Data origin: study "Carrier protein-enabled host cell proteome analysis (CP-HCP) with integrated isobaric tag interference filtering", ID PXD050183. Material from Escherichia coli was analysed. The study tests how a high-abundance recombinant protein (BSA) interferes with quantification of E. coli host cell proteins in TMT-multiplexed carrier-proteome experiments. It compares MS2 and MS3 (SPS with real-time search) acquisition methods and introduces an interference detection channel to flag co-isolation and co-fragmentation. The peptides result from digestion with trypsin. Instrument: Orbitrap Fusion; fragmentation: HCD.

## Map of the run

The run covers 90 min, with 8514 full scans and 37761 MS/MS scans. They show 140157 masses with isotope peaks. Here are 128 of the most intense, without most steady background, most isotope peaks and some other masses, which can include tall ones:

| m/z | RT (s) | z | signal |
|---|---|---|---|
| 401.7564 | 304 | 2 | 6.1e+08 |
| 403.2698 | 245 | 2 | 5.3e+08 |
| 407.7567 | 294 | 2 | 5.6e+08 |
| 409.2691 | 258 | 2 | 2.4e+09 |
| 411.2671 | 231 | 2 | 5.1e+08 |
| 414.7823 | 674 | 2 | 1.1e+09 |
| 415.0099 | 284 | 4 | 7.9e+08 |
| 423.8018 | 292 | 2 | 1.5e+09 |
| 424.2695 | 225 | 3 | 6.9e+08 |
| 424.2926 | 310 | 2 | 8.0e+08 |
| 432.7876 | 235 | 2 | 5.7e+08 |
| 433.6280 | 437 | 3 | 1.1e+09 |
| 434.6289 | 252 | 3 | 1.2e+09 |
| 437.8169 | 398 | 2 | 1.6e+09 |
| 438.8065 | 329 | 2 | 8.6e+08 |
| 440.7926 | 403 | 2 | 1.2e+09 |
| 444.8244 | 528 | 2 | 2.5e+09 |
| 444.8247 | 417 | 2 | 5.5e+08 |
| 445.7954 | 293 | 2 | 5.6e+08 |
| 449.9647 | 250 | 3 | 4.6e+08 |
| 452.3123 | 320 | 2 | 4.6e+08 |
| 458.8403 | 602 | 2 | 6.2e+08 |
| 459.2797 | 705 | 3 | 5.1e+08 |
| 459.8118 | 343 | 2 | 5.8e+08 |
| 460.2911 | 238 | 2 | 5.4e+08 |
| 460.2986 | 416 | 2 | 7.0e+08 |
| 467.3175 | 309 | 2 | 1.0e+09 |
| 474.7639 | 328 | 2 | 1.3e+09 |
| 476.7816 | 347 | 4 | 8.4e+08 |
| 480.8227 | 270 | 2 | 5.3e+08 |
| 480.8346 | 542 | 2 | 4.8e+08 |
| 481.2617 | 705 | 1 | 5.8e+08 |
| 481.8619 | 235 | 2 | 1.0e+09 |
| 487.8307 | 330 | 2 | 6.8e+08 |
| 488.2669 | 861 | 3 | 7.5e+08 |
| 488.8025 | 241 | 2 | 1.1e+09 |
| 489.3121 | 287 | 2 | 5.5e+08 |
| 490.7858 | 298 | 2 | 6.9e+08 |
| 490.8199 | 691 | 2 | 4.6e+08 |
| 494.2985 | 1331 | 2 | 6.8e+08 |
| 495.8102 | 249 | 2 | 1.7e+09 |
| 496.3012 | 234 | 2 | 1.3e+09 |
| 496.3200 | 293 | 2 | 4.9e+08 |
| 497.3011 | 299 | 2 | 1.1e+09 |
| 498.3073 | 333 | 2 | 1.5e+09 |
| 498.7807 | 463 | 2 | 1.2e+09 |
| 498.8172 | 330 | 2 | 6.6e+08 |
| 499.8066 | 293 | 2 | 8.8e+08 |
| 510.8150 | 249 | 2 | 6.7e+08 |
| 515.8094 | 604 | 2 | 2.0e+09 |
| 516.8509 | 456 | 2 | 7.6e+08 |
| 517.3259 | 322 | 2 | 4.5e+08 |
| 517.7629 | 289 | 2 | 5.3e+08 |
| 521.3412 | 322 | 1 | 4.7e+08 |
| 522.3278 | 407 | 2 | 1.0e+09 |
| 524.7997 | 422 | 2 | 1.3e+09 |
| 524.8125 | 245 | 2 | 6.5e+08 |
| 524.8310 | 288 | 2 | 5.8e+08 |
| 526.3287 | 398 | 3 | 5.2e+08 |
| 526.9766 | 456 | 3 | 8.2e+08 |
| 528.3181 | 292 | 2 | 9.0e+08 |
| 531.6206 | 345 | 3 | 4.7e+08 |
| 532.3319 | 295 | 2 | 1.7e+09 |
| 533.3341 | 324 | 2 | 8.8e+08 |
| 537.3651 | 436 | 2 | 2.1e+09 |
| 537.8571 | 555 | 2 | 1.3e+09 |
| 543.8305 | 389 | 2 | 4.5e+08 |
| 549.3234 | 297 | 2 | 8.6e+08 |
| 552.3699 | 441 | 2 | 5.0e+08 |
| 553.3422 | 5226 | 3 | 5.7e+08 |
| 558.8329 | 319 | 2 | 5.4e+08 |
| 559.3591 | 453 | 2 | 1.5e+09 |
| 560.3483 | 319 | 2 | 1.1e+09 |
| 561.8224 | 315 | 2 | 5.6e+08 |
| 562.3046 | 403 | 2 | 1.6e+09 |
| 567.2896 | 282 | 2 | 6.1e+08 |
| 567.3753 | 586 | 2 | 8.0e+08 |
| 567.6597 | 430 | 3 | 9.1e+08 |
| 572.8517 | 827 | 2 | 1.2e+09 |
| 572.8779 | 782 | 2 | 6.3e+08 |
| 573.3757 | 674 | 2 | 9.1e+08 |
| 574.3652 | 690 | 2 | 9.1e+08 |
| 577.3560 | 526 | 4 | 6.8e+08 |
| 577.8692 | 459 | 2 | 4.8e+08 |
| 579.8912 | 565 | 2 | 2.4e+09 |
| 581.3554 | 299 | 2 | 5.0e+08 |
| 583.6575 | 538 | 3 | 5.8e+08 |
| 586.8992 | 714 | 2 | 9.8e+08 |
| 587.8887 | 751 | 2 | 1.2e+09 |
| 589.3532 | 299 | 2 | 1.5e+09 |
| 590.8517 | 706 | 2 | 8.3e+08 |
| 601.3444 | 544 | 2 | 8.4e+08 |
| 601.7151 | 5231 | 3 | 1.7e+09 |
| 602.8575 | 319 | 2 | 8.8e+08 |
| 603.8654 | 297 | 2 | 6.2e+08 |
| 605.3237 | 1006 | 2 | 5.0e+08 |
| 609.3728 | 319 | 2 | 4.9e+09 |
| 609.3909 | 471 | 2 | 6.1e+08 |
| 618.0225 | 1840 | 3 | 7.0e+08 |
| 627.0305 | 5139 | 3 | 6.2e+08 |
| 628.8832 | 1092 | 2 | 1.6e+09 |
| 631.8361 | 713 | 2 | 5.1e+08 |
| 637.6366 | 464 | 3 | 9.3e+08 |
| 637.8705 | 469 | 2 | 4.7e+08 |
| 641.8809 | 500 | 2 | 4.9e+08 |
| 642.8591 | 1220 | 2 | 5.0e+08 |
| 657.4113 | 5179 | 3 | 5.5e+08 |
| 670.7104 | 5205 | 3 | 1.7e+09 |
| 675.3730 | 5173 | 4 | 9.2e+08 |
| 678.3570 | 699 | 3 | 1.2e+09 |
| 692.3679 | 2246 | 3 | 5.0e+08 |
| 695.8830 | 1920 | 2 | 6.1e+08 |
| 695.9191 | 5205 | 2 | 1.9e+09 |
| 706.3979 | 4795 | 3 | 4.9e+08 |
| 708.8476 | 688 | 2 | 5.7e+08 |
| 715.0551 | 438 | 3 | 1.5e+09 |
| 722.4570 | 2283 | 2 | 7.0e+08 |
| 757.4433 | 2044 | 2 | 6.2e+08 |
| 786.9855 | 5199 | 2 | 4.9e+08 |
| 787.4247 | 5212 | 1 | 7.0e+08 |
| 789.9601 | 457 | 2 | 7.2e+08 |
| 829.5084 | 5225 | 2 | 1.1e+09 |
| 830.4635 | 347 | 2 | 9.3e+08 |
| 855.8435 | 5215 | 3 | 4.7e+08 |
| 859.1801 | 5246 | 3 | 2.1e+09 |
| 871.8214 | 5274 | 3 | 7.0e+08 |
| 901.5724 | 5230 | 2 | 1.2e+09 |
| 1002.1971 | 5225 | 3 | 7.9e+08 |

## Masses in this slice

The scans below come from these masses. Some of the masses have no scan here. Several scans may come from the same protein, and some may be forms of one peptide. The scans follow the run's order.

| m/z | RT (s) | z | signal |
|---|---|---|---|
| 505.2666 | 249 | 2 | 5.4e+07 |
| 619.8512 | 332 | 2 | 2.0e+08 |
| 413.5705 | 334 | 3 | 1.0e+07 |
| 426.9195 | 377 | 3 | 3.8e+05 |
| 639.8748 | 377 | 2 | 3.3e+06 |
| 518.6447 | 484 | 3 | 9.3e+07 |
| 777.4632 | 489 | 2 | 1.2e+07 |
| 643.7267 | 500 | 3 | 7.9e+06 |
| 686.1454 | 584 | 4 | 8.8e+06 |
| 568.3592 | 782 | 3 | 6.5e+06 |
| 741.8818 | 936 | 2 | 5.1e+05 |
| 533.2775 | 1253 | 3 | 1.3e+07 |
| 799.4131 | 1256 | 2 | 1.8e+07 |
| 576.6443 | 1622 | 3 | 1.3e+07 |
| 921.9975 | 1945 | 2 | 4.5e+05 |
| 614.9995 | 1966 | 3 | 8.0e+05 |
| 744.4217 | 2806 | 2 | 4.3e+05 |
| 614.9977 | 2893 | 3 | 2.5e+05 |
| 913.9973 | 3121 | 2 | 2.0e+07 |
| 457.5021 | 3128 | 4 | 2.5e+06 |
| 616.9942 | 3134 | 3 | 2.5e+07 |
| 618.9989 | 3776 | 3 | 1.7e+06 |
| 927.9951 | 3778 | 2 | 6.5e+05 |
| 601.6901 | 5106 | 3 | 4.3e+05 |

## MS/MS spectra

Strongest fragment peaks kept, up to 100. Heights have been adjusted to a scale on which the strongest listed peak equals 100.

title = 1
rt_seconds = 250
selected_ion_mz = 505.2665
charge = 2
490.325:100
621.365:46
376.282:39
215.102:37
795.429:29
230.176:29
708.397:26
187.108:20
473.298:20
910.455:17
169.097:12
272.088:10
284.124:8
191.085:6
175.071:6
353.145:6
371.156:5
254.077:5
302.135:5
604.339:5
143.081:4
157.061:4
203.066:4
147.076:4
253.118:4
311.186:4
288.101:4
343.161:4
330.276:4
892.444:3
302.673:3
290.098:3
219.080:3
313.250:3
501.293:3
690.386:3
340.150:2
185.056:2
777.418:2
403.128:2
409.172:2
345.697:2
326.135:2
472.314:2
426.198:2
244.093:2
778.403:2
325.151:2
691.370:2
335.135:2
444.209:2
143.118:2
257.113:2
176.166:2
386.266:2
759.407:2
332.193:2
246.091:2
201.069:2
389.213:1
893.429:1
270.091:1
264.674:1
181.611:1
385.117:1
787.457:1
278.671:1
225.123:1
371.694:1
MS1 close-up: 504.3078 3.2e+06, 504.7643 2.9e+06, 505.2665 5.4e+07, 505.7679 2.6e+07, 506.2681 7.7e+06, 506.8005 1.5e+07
Peak identities:
| m/z | ion |
|---|---|
| 147.076 | SS-CO internal |
| 157.061 | SS-H2O internal |
| 175.071 | SS internal |
| 185.056 | DS-H2O internal |
| 187.108 | a2 |
| 191.085 | SM-CO internal |
| 201.069 | SM-H2O internal |
| 203.066 | DS internal |
| 215.102 | b2 |
| 219.080 | SM internal |
| 246.091 | MN internal |
| 272.088 | DSS-H2O internal |
| 284.124 | b3-H2O |
| 290.098 | DSS internal |
| 302.135 | b3 |
| 345.697 | y4-H2O 2+ |
| 371.156 | b4-H2O |
| 376.282 | y1 |
| 389.213 | y5-H2O 2+ |
| 472.314 | y2-H2O |
| 473.298 | y2-NH3 |
| 490.325 | y2 |
| 604.339 | y3-NH3 |
| 621.365 | y3 |
| 690.386 | y4-H2O |
| 691.370 | y4-NH3 |
| 708.397 | y4 |
| 777.418 | y5-H2O |
| 778.403 | y5-NH3 |
| 795.429 | y5 |
| 892.444 | y6-H2O |
| 893.429 | y6-NH3 |
| 910.455 | y6 |
Suggested sequence: VDSSMNK(+229.16), very high

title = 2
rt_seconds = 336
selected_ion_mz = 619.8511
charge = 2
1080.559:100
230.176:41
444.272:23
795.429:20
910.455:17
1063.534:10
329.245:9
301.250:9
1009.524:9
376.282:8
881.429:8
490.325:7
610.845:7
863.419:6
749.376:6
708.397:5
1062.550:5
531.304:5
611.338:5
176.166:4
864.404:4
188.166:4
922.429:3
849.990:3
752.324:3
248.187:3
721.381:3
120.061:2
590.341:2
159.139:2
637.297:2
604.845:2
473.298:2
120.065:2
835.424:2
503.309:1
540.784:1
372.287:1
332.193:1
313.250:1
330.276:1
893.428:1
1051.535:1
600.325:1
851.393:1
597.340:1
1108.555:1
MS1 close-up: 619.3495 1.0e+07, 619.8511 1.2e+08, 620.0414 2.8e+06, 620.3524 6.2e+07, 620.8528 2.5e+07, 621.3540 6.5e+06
Relative to scan 1, this peptide measures about 229.17 Da heavier. The peaks in common include scan 1's y1, y2, y4, y5 and y6. Moved by the same mass: scan 1's b2 to 444.272, b3 to 531.304.
Peak identities:
| m/z | ion |
|---|---|
| 301.250 | a1 |
| 329.245 | b1 |
| 376.282 | y1 |
| 444.272 | b2 |
| 473.298 | y2-NH3 |
| 490.325 | y2 |
| 503.309 | a3 |
| 531.304 | b3 |
| 600.325 | b4-H2O |
| 610.845 | prec-H2O 2+ |
| 611.338 | prec-NH3 2+ |
| 708.397 | y4 |
| 721.381 | a5 |
| 749.376 | b5 |
| 795.429 | y5 |
| 835.424 | a6 |
| 863.419 | b6 |
| 893.428 | y6-NH3 |
| 910.455 | y6 |
Suggested sequence: (+229.16)-VDSSMNK(+229.16), very high

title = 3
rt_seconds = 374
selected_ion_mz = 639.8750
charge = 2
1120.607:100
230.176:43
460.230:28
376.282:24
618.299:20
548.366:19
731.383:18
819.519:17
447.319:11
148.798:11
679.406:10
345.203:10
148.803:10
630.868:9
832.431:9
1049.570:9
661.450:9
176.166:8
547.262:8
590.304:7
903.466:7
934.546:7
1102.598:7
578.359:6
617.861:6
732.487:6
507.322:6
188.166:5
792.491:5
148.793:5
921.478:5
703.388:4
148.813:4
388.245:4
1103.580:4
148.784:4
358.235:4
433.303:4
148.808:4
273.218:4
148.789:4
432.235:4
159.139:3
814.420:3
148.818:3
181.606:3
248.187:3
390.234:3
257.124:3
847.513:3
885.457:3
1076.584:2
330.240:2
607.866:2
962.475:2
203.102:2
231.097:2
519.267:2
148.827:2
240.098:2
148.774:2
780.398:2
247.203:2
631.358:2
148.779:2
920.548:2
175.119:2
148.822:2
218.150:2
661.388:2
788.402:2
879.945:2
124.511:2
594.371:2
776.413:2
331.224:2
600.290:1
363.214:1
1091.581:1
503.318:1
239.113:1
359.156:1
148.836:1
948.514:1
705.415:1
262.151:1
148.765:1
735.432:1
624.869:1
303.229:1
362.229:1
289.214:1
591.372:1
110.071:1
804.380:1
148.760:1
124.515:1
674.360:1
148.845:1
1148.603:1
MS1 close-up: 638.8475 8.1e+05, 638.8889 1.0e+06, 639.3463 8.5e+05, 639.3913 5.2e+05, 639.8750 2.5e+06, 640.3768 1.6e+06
Peak identities:
| m/z | ion |
|---|---|
| 331.224 | y4 2+ |
| 345.203 | b1 |
| 358.235 | y5-NH3 2+ |
| 376.282 | y1 |
| 432.235 | a2 |
| 447.319 | y2 |
| 460.230 | b2 |
| 519.267 | a3 |
| 547.262 | b3 |
| 548.366 | y3 |
| 590.304 | a4 |
| 600.290 | b4-H2O |
| 618.299 | b4 |
| 630.868 | prec-H2O 2+ |
| 631.358 | prec-NH3 2+ |
| 661.450 | y4 |
| 703.388 | a5 |
| 731.383 | b5 |
| 732.487 | y5 |
| 814.420 | b6-H2O |
| 819.519 | y6 |
| 832.431 | b6 |
| 885.457 | b7-H2O |
| 903.466 | b7 |
| 934.546 | y7 |
Suggested sequence: (+229.16)-DDSAITAK(+229.16), very high

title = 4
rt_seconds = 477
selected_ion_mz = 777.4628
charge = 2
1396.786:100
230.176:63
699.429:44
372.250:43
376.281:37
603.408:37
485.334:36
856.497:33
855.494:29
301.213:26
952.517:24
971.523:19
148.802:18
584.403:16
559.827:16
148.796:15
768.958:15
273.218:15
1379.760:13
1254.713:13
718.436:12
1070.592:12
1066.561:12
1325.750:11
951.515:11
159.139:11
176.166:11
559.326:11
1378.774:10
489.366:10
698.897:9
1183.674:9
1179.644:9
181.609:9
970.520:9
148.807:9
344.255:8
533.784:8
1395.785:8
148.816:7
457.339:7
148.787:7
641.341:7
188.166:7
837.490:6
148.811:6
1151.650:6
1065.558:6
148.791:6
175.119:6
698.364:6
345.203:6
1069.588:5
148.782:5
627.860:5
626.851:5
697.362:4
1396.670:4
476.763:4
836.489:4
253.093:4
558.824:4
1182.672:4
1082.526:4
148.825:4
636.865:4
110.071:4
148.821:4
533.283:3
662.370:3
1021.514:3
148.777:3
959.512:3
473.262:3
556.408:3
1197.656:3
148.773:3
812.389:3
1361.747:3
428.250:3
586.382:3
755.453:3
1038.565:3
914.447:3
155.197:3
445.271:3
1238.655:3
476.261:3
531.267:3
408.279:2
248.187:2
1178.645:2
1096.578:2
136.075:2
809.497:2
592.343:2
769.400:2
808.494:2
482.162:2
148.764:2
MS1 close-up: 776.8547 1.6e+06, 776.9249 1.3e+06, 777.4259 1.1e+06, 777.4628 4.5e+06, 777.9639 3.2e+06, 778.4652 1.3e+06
Peak identities:
| m/z | ion |
|---|---|
| 110.071 | imm H |
| 273.218 | a1 |
| 301.213 | b1 |
| 344.255 | a2 |
| 372.250 | b2 |
| 376.281 | y1 |
| 428.250 | y5 2+ |
| 457.339 | a3 |
| 476.261 | b7 2+ |
| 476.763 | y6-H2O 2+ |
| 485.334 | b3 |
| 489.366 | y2 |
| 533.283 | b8 2+ |
| 556.408 | a4 |
| 584.403 | b4 |
| 586.382 | y3-NH3 |
| 603.408 | y3 |
| 699.429 | b5 |
| 718.436 | y4 |
| 768.958 | prec-NH3 2+ |
| 808.494 | a6 |
| 836.489 | b6 |
| 837.490 | y5-H2O |
| 855.494 | y5 |
| 951.515 | b7 |
| 952.517 | y6-H2O |
| 970.520 | y6 |
| 1065.558 | b8 |
| 1069.588 | y7 |
| 1178.645 | b9 |
| 1182.672 | y8 |
Suggested sequence: (+229.16)-AALVDHDNIK(+229.16), very high

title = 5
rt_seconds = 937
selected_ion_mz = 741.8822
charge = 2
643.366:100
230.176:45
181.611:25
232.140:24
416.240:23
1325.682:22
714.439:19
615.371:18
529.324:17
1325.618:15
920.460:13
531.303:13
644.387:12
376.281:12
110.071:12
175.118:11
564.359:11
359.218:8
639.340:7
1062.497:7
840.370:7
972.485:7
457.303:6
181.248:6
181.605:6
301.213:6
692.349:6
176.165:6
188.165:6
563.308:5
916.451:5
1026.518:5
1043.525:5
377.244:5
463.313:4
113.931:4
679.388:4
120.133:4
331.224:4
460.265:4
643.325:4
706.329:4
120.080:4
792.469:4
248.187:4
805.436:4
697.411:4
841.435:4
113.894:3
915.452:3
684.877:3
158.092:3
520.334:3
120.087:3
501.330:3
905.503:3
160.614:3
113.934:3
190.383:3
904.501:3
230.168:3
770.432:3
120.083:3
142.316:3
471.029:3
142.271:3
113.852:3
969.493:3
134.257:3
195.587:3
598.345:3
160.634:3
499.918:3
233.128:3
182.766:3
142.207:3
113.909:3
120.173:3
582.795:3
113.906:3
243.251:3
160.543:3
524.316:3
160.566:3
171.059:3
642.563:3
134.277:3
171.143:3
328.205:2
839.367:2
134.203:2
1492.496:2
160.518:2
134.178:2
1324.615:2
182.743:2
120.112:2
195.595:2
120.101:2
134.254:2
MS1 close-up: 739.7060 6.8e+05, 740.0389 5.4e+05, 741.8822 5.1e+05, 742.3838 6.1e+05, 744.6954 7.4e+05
Peak identities:
| m/z | ion |
|---|---|
| 158.092 | y1-NH3 |
| 175.118 | y1 |
| 232.140 | y2 |
| 331.224 | a1 |
| 359.218 | b1 |
| 460.265 | b2 |
| 531.303 | b3 |
| 644.387 | b4 |
| 839.367 | y7 |
| 904.501 | b6 |
| 905.503 | b6 iso1 |
Suggested sequence: (+229.16)-ETALPYMTDGR, moderate

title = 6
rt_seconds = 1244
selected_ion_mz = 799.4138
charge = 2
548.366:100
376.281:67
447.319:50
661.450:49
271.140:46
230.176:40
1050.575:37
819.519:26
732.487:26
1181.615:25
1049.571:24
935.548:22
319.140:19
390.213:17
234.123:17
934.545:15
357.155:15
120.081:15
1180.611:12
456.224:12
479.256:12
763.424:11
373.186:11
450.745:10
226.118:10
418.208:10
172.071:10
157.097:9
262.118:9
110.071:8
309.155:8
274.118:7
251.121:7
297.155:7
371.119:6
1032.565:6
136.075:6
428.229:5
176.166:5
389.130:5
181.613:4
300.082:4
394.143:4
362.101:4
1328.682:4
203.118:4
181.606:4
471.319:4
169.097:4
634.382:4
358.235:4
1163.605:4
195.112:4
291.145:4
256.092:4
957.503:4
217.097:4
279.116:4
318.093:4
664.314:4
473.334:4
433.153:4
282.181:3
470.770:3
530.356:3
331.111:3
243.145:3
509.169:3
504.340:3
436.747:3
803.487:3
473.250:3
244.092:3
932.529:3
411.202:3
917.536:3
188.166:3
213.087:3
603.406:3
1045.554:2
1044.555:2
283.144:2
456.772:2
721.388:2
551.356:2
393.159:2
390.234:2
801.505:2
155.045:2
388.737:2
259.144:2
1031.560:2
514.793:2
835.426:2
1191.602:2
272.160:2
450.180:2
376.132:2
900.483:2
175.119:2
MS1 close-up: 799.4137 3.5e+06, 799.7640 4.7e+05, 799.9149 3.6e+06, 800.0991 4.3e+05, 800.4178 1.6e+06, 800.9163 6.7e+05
Relative to scan 3, this peptide measures about 319.08 Da heavier. The peaks in common include that scan's y1, y2, y3, y4, y5, y6 and y7.
Peak identities:
| m/z | ion |
|---|---|
| 120.081 | imm F |
| 157.097 | b2 |
| 172.071 | GN internal |
| 234.123 | NF-CO internal |
| 243.145 | a3 |
| 251.121 | FM-CO internal |
| 262.118 | NF internal |
| 271.140 | b3 |
| 272.160 | SAI internal |
| 279.116 | FM internal |
| 300.082 | DDS-H2O internal |
| 318.093 | DDS internal |
| 319.140 | GNF internal |
| 362.101 | MDD internal |
| 376.281 | y1 |
| 389.130 | DDSA internal |
| 390.213 | a4 |
| 393.159 | NFM internal |
| 394.143 | FMD internal |
| 418.208 | b4 |
| 447.319 | y2 |
| 450.180 | GNFM internal |
| 509.169 | FMDD internal |
| 530.356 | y3-H2O |
| 548.366 | y3 |
| 661.450 | y4 |
| 732.487 | y5 |
| 801.505 | y6-H2O |
| 819.519 | y6 |
| 917.536 | y7-NH3 |
| 934.545 | y7 |
| 1031.560 | y8-H2O |
| 1032.565 | y8-NH3 |
| 1049.571 | y8 |
| 1163.605 | y9-NH3 |
| 1180.611 | y9 |
Suggested sequence: VGNFMDDSAITAK(+229.16), very high

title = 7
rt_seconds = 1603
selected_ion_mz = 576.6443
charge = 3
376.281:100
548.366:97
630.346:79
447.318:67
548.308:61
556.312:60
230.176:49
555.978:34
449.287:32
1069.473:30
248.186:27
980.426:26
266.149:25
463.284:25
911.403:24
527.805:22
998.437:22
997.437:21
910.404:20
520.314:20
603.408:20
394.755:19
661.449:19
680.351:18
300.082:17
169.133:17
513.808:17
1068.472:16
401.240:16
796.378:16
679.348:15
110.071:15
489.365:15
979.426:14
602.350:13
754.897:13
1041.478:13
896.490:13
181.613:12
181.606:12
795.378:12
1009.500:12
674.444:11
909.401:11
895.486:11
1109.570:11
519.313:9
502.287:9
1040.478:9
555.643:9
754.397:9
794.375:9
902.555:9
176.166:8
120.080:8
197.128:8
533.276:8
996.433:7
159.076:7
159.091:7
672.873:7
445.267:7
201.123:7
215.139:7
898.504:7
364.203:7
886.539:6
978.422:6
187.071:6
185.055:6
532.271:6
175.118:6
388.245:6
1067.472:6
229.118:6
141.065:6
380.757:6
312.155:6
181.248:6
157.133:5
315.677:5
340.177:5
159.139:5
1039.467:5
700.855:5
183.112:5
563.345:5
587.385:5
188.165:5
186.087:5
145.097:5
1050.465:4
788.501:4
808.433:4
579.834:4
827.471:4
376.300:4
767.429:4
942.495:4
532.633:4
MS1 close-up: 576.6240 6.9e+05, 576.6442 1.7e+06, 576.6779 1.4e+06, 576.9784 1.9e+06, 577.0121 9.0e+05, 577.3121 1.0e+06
Against scan 6, this peptide measures about 130.10 Da heavier. Shared peaks include scan 6's y1, y2, y3 and y4. Moved by the same mass: that scan's b3 to 401.240 (b2 here), b4 to 548.308 (b3 here).
Peak identities:
| m/z | ion |
|---|---|
| 120.080 | imm F |
| 376.281 | y1 |
| 401.240 | b2 |
| 447.318 | y2 |
| 520.314 | a3 |
| 548.308 | b3 |
| 548.366 | y3 |
| 661.449 | y4 |
| 679.348 | b4 |
| 794.375 | b5 |
| 909.401 | b6 |
| 978.422 | b7-H2O |
| 996.433 | b7 |
| 1067.472 | b8 |
Suggested sequence: (+229.16)-GNFMDDSAITAK(+229.16), very high

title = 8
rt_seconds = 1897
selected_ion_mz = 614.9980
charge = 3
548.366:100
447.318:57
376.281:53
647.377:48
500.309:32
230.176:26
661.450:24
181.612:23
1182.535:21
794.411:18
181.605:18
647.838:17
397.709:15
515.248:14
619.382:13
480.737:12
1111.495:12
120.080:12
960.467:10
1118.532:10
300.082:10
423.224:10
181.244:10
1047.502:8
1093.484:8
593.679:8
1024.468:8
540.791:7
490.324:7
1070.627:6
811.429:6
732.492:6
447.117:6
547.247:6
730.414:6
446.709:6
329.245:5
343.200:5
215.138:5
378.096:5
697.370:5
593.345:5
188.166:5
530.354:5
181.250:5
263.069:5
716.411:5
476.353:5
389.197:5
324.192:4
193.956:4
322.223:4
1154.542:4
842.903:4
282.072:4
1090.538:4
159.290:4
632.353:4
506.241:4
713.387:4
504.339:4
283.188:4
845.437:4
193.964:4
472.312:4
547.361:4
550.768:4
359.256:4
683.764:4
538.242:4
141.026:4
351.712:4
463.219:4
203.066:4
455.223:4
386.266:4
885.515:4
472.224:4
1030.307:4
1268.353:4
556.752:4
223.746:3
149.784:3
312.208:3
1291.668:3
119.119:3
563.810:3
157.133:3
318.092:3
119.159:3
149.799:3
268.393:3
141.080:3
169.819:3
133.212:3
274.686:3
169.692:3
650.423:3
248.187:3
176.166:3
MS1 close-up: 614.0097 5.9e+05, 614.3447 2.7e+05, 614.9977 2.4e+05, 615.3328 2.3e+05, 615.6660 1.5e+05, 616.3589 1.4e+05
Compared with scan 6, this peptide measures about 245.16 Da heavier. Recurring here: scan 6's y1, y2, y3, y4 and y5.
Peak identities:
| m/z | ion |
|---|---|
| 120.080 | imm F |
| 274.686 | y3 2+ |
| 322.223 | y4-H2O 2+ |
| 329.245 | b1 |
| 359.256 | y1-NH3 |
| 376.281 | y1 |
| 386.266 | b2 |
| 447.318 | y2 |
| 472.312 | a3 |
| 500.309 | b3 |
| 530.354 | y3-H2O |
| 548.366 | y3 |
| 619.382 | a4 |
| 647.377 | b4 |
| 661.450 | y4 |
| 730.414 | b5-CH4SO |
| 732.492 | y5 |
| 794.411 | b5 |
| 845.437 | b6-CH4SO |
| 960.467 | b7-CH4SO |
| 1024.468 | b7 |
| 1047.502 | b8-CH4SO |
| 1093.484 | b8-H2O |
| 1111.495 | b8 |
| 1154.542 | a9 |
| 1182.535 | b9 |
Suggested sequence: (+229.16)-VGNFM(+15.99)DDSAITAK(+229.16), very high

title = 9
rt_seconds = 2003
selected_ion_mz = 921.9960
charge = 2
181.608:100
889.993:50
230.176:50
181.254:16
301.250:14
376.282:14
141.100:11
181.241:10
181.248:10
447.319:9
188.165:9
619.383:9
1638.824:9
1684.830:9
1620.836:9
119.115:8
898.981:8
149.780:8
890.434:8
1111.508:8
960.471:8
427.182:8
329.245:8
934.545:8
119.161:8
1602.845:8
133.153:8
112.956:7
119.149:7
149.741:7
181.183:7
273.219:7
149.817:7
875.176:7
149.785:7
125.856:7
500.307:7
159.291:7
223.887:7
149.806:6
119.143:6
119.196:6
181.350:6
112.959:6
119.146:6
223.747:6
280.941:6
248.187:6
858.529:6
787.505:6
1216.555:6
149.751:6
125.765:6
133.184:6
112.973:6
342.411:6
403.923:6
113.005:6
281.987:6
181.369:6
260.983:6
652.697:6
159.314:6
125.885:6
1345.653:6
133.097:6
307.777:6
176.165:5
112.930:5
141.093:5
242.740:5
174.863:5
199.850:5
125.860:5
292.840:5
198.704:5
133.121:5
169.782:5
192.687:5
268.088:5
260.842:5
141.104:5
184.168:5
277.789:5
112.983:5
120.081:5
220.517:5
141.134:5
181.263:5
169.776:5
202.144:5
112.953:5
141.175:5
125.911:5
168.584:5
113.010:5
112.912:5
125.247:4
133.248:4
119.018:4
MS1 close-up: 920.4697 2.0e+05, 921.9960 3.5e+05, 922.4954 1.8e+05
The same neutral mass as scan 8, at another charge, but 2 min later. Recurring here: that scan's b1, b3, b8, y1 and y2.
Peak identities:
| m/z | ion |
|---|---|
| 120.081 | imm F |
| 301.250 | a1 |
| 329.245 | b1 |
| 376.282 | y1 |
| 447.319 | y2 |
| 500.307 | b3 |
| 934.545 | y7 |
| 960.471 | b7-CH4SO |
| 1111.508 | b8 |
Suggested sequence: (+229.16)-VGNFM(+15.99)DDSAITAK(+229.16), high

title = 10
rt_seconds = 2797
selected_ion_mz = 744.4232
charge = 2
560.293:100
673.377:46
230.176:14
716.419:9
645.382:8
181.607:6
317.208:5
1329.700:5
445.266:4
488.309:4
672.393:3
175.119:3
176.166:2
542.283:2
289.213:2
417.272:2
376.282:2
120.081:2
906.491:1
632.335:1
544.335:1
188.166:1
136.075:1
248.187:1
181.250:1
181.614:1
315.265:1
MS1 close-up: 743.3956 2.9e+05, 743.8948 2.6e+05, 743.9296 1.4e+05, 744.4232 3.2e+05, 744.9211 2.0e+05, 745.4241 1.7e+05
Peak identities:
| m/z | ion |
|---|---|
| 175.119 | y1 |
| 315.265 | a1 |
| 632.335 | y5 |
Suggested sequence: (+229.16)-LGILDDSQLER, low

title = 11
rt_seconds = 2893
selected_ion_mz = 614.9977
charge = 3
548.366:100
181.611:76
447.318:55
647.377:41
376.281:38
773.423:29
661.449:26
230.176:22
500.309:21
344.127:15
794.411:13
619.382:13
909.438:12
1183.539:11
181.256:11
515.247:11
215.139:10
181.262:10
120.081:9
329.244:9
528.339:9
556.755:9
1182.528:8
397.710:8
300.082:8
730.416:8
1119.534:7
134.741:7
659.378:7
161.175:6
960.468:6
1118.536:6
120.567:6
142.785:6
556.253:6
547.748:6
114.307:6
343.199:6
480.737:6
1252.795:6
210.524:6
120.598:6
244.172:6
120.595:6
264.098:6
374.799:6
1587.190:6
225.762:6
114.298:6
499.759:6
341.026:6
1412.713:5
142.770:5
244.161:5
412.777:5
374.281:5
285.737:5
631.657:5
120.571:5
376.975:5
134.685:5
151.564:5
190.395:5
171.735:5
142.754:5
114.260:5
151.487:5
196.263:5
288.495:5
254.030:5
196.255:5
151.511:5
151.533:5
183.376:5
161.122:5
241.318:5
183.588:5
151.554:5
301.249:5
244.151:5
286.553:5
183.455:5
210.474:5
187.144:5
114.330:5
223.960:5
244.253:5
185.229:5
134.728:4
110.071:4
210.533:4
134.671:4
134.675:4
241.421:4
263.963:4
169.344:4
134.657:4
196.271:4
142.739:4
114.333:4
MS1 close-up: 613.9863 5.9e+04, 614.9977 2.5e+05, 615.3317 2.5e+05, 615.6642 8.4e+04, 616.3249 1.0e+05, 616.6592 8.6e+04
Same precursor as scan 8, but 17 min later. Recurring here: that scan's b3, b4, b5, b9, y1, y2, y3 and y4.
Peak identities:
| m/z | ion |
|---|---|
| 120.081 | imm F |
| 301.249 | a1 |
| 329.244 | b1 |
| 376.281 | y1 |
| 447.318 | y2 |
| 500.309 | b3 |
| 548.366 | y3 |
| 619.382 | a4 |
| 647.377 | b4 |
| 661.449 | y4 |
| 730.416 | b5-CH4SO |
| 794.411 | b5 |
| 909.438 | b6 |
| 960.468 | b7-CH4SO |
| 1118.536 | b9-CH4SO |
| 1119.534 | b9-CH4SO iso1 |
| 1182.528 | b9 |
| 1183.539 | b9 iso1 |
Suggested sequence: (+229.16)-VGNFM(+15.99)DDSAITAK(+229.16), very high

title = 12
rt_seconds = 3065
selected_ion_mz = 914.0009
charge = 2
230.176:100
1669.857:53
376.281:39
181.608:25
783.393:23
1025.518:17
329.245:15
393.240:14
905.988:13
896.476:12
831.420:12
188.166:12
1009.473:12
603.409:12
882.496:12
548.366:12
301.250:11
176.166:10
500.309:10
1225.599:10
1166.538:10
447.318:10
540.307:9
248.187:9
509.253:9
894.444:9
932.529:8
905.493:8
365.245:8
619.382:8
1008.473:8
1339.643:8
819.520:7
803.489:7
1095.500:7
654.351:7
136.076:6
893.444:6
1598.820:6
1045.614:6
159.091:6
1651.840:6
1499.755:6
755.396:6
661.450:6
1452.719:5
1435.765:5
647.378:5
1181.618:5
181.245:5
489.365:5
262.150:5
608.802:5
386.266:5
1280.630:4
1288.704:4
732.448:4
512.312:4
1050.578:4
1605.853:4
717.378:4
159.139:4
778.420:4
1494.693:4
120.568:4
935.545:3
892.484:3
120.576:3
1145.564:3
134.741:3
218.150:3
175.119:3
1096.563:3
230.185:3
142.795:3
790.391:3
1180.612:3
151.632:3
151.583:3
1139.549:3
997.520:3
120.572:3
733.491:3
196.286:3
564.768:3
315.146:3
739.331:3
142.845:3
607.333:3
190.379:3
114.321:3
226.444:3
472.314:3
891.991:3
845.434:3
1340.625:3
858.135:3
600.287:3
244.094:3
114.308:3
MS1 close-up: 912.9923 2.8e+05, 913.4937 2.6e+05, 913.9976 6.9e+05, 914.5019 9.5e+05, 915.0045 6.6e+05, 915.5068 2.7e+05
Compared with scan 6, the neutral mass is about 229.17 Da heavier. Recurring here: scan 6's y1, y2, y3, y4, y6 and y9. Moved by the same mass: scan 6's b2 to 386.266, b3 to 500.309, b4 to 647.378.
Peak identities:
| m/z | ion |
|---|---|
| 301.250 | a1 |
| 329.245 | b1 |
| 376.281 | y1 |
| 386.266 | b2 |
| 447.318 | y2 |
| 472.314 | a3 |
| 500.309 | b3 |
| 548.366 | y3 |
| 619.382 | a4 |
| 647.378 | b4 |
| 661.450 | y4 |
| 778.420 | b5 |
| 819.520 | y6 |
| 893.444 | b6 |
| 905.493 | prec-NH3 2+ |
| 905.988 | prec-NH3 2+ iso1 |
| 1008.473 | b7 |
| 1095.500 | b8 |
| 1166.538 | b9 |
| 1180.612 | y9 |
Suggested sequence: (+229.16)-VGNFMDDSAITAK(+229.16), very high
Probably co-isolated: (+229.16)-YFNELEAENIK(+229.16)/2 at m/z 914.51, with y2 489.365, b2 540.307, y3 603.409, b3 654.351, y4 732.448, b4 783.393, y5 803.489, b5 896.476, y6 932.529, b6 1025.518, y7 1045.614, b7 1096.563, b8 1225.599, y9 1288.704, b9 1339.643

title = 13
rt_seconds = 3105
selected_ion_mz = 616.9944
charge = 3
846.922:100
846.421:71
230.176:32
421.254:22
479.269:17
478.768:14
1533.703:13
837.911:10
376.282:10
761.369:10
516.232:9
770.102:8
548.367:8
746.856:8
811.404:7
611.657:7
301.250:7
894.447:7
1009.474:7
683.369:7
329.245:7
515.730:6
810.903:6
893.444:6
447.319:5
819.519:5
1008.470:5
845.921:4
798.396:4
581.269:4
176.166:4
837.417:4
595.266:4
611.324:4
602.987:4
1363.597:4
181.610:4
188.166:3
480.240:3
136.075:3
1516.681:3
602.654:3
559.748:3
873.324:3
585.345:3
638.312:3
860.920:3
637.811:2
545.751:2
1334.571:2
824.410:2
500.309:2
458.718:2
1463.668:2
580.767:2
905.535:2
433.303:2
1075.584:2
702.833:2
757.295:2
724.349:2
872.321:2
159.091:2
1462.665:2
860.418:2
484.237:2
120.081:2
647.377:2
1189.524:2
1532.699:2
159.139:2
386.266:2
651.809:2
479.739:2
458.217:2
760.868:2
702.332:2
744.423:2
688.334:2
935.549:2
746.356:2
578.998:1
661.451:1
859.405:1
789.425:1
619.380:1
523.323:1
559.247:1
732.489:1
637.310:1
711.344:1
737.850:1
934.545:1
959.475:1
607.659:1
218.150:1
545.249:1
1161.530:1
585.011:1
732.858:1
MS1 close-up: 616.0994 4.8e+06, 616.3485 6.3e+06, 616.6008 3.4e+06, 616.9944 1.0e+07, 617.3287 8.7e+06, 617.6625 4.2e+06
Peak identities:
| m/z | ion |
|---|---|
| 120.081 | imm F |
| 301.250 | a1 |
| 329.245 | b1 |
| 376.282 | y1 |
| 386.266 | b2 |
| 447.319 | y2 |
| 478.768 | y7 2+ |
| 479.269 | y7 2+ iso1 |
| 500.309 | b3 |
| 548.367 | y3 |
| 611.324 | prec-NH3 3+ |
| 611.657 | prec-NH3 3+ iso1 |
| 619.380 | a4 |
| 647.377 | b4 |
| 661.451 | y4 |
| 732.489 | y5 |
| 760.868 | y12 2+ |
| 819.519 | y6 |
| 893.444 | b6 |
Suggested sequence: (+229.16)-VGNFMDDSAITAK(+229.16) + a sodium ion in place of a proton (+21.982 Da) (site open), low

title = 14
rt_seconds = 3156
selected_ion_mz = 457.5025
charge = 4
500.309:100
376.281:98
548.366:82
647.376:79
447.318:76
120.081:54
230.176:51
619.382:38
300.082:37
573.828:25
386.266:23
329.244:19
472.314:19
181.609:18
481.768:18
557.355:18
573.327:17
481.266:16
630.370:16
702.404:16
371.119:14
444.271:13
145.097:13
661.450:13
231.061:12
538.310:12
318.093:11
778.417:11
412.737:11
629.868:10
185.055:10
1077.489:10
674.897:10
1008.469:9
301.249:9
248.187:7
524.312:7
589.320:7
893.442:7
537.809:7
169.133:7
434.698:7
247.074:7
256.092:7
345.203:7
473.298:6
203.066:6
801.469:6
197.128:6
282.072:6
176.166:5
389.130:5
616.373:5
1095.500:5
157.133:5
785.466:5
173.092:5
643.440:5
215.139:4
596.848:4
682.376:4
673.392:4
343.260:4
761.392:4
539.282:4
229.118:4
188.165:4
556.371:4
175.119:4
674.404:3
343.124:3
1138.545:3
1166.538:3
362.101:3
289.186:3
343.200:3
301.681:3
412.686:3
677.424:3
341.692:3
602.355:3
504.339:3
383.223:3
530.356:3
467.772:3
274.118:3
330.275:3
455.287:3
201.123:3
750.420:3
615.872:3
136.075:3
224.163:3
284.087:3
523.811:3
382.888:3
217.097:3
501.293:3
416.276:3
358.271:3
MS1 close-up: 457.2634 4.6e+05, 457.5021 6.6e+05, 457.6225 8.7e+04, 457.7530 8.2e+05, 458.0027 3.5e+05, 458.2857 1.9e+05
The same neutral mass as scan 12, at another charge, but 2 min later. Shared peaks include that scan's b6, b7, b8, b9, y1, y2, y3 and y4.
Peak identities:
| m/z | ion |
|---|---|
| 120.081 | imm F |
| 145.097 | TA-CO internal |
| 173.092 | TA internal |
| 185.055 | DS-H2O internal |
| 197.128 | IT-H2O internal |
| 203.066 | DS internal |
| 215.139 | IT internal |
| 224.163 | y2 2+ |
| 231.061 | DD internal |
| 247.074 | MD internal |
| 301.249 | a1 |
| 329.244 | b1 |
| 358.271 | a2 |
| 376.281 | y1 |
| 386.266 | b2 |
| 447.318 | y2 |
| 467.772 | y7 2+ |
| 472.314 | a3 |
| 500.309 | b3 |
| 530.356 | y3-H2O |
| 548.366 | y3 |
| 619.382 | a4 |
| 643.440 | y4-H2O |
| 647.376 | b4 |
| 661.450 | y4 |
| 750.420 | a5 |
| 761.392 | b5-NH3 |
| 778.417 | b5 |
| 893.442 | b6 |
| 1008.469 | b7 |
| 1077.489 | b8-H2O |
| 1095.500 | b8 |
| 1138.545 | a9 |
| 1166.538 | b9 |
Suggested sequence: (+229.16)-VGNFMDDSAITAK(+229.16), very high

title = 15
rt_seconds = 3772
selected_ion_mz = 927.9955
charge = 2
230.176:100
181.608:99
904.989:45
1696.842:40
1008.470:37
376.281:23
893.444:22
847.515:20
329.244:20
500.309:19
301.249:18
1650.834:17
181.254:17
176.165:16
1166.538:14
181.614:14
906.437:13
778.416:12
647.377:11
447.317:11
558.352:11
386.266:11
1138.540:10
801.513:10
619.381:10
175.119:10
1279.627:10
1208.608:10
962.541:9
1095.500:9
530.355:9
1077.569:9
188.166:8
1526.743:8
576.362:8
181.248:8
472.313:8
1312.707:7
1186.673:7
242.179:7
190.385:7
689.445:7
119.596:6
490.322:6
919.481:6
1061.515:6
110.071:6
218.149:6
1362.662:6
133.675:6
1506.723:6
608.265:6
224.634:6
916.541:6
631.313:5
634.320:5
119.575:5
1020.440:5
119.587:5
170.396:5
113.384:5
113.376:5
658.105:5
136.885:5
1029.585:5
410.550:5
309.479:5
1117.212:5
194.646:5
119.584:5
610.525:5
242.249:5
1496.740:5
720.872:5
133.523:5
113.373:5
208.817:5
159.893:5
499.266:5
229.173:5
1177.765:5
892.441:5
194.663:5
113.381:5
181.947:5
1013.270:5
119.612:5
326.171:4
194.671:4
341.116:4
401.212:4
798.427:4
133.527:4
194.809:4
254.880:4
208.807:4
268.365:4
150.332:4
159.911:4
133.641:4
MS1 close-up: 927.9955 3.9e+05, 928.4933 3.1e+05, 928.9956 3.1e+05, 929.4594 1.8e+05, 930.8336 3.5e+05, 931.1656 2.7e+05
Relative to scan 12, the neutral mass is about 27.99 Da heavier. Shared peaks include scan 12's b4, b5, b6, b7, b8, b9, y1 and y2. Shifted by that mass: that scan's y3 to 576.362, y4 to 689.445, y6 to 847.515, y9 to 1208.608.
Peak identities:
| m/z | ion |
|---|---|
| 301.249 | a1 |
| 329.244 | b1 |
| 376.281 | y1 |
| 386.266 | b2 |
| 447.317 | y2 |
| 472.313 | a3 |
| 500.309 | b3 |
| 558.352 | y3-H2O |
| 576.362 | y3 |
| 619.381 | a4 |
| 647.377 | b4 |
| 689.445 | y4 |
| 778.416 | b5 |
| 847.515 | y6 |
| 893.444 | b6 |
| 919.481 | prec-NH3 2+ |
| 962.541 | y7 |
| 1008.470 | b7 |
| 1077.569 | y8 |
| 1095.500 | b8 |
| 1138.540 | a9 |
| 1166.538 | b9 |
| 1208.608 | y9 |
| 1279.627 | b10 |
| 1526.743 | y12 |
Suggested sequence: (+229.16)-VGNFMDDSAIT(+27.99)AK(+229.16), high

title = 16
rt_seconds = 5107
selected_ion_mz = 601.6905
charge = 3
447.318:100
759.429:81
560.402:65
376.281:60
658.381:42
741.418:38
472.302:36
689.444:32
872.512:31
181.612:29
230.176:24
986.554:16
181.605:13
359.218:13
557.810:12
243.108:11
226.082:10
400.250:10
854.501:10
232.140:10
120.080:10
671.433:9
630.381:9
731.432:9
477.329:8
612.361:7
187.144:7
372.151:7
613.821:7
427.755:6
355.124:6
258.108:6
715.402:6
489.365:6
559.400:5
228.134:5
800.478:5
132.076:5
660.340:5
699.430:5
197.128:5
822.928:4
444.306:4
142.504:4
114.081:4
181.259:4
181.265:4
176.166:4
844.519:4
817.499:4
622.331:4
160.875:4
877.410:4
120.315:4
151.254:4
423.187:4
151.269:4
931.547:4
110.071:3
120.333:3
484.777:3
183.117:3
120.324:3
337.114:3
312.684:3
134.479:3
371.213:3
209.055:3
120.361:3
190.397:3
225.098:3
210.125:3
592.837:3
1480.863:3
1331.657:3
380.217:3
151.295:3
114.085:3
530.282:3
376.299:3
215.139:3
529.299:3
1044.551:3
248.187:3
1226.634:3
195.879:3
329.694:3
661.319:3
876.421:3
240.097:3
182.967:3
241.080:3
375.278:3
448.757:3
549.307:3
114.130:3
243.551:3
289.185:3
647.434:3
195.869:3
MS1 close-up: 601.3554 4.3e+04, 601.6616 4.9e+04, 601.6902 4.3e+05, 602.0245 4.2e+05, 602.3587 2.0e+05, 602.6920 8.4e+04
Peak identities:
| m/z | ion |
|---|---|
| 187.144 | TL-CO internal |
| 197.128 | TL-H2O internal |
| 215.139 | TL internal |
| 228.134 | LN internal |
| 243.108 | NQ internal |
| 359.218 | b1 |
| 372.151 | NQE internal |
| 376.281 | y1 |
| 400.250 | y5-H2O 2+ |
| 444.306 | a2 |
| 447.318 | y2 |
| 472.302 | b2 |
| 560.402 | y3 |
| 630.381 | a3 |
| 658.381 | b3 |
| 671.433 | y4-H2O |
| 689.444 | y4 |
| 731.432 | a4 |
| 741.418 | b4-H2O |
| 759.429 | b4 |
| 800.478 | y5-NH3 |
| 817.499 | y5 |
| 844.519 | a5 |
| 854.501 | b5-H2O |
| 872.512 | b5 |
| 931.547 | y6 |
| 986.554 | b6 |
| 1226.634 | b8-NH3 |
Suggested sequence: (+229.16)-ELWTLNQELAK(+229.16), very high

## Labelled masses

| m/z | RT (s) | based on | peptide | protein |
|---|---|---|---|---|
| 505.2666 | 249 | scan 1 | VDSSMNK(+229.16) | osmY |
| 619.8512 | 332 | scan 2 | (+229.16)-VDSSMNK(+229.16) | osmY |
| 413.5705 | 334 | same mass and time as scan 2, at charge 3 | (+229.16)-VDSSMNK(+229.16) | osmY |
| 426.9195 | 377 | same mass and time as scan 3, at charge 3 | (+229.16)-DDSAITAK(+229.16) | osmY |
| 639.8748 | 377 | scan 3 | (+229.16)-DDSAITAK(+229.16) | osmY |
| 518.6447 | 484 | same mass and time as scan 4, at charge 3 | (+229.16)-AALVDHDNIK(+229.16) | osmY |
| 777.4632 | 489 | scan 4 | (+229.16)-AALVDHDNIK(+229.16) | osmY |
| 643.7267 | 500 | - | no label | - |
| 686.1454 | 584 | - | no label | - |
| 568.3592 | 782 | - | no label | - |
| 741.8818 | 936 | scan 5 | (+229.16)-ETALPYMTDGR (uncertain) | dnaG, if the peptide is right |
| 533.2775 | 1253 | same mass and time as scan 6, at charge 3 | VGNFMDDSAITAK(+229.16) | osmY |
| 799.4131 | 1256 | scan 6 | VGNFMDDSAITAK(+229.16) | osmY |
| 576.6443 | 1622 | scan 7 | (+229.16)-GNFMDDSAITAK(+229.16) | osmY |
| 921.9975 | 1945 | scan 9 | (+229.16)-VGNFM(+15.99)DDSAITAK(+229.16) | osmY |
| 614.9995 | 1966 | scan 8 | (+229.16)-VGNFM(+15.99)DDSAITAK(+229.16) | osmY |
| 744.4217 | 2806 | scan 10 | (+229.16)-LGILDDSQLER (uncertain) | dnaG, if the peptide is right |
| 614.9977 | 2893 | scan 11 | (+229.16)-VGNFM(+15.99)DDSAITAK(+229.16) | osmY |
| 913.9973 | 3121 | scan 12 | (+229.16)-VGNFMDDSAITAK(+229.16) | osmY |
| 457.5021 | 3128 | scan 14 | (+229.16)-VGNFMDDSAITAK(+229.16) | osmY |
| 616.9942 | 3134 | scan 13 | (+229.16)-VGNFMDDSAITAK(+229.16) plus a sodium ion in place of a proton (+21.982 Da), site not determined (only a guess) | osmY, if the peptide is right |
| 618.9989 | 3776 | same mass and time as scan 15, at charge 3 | (+229.16)-VGNFMDDSAIT(+27.99)AK(+229.16) | osmY |
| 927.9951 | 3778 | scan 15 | (+229.16)-VGNFMDDSAIT(+27.99)AK(+229.16) | osmY |
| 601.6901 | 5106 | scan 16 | (+229.16)-ELWTLNQELAK(+229.16) | dnaG |

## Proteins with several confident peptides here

- Scans 1, 2, 3, 4, 6, 7, 8, 9, 11, 12, 14 and 15: 5 peptides of Osmotically-inducible protein Y (osmY, P0AFH8). These scans cover residues 43-62 and 65-74 of its 201 residues. Scan 13 may belong here too.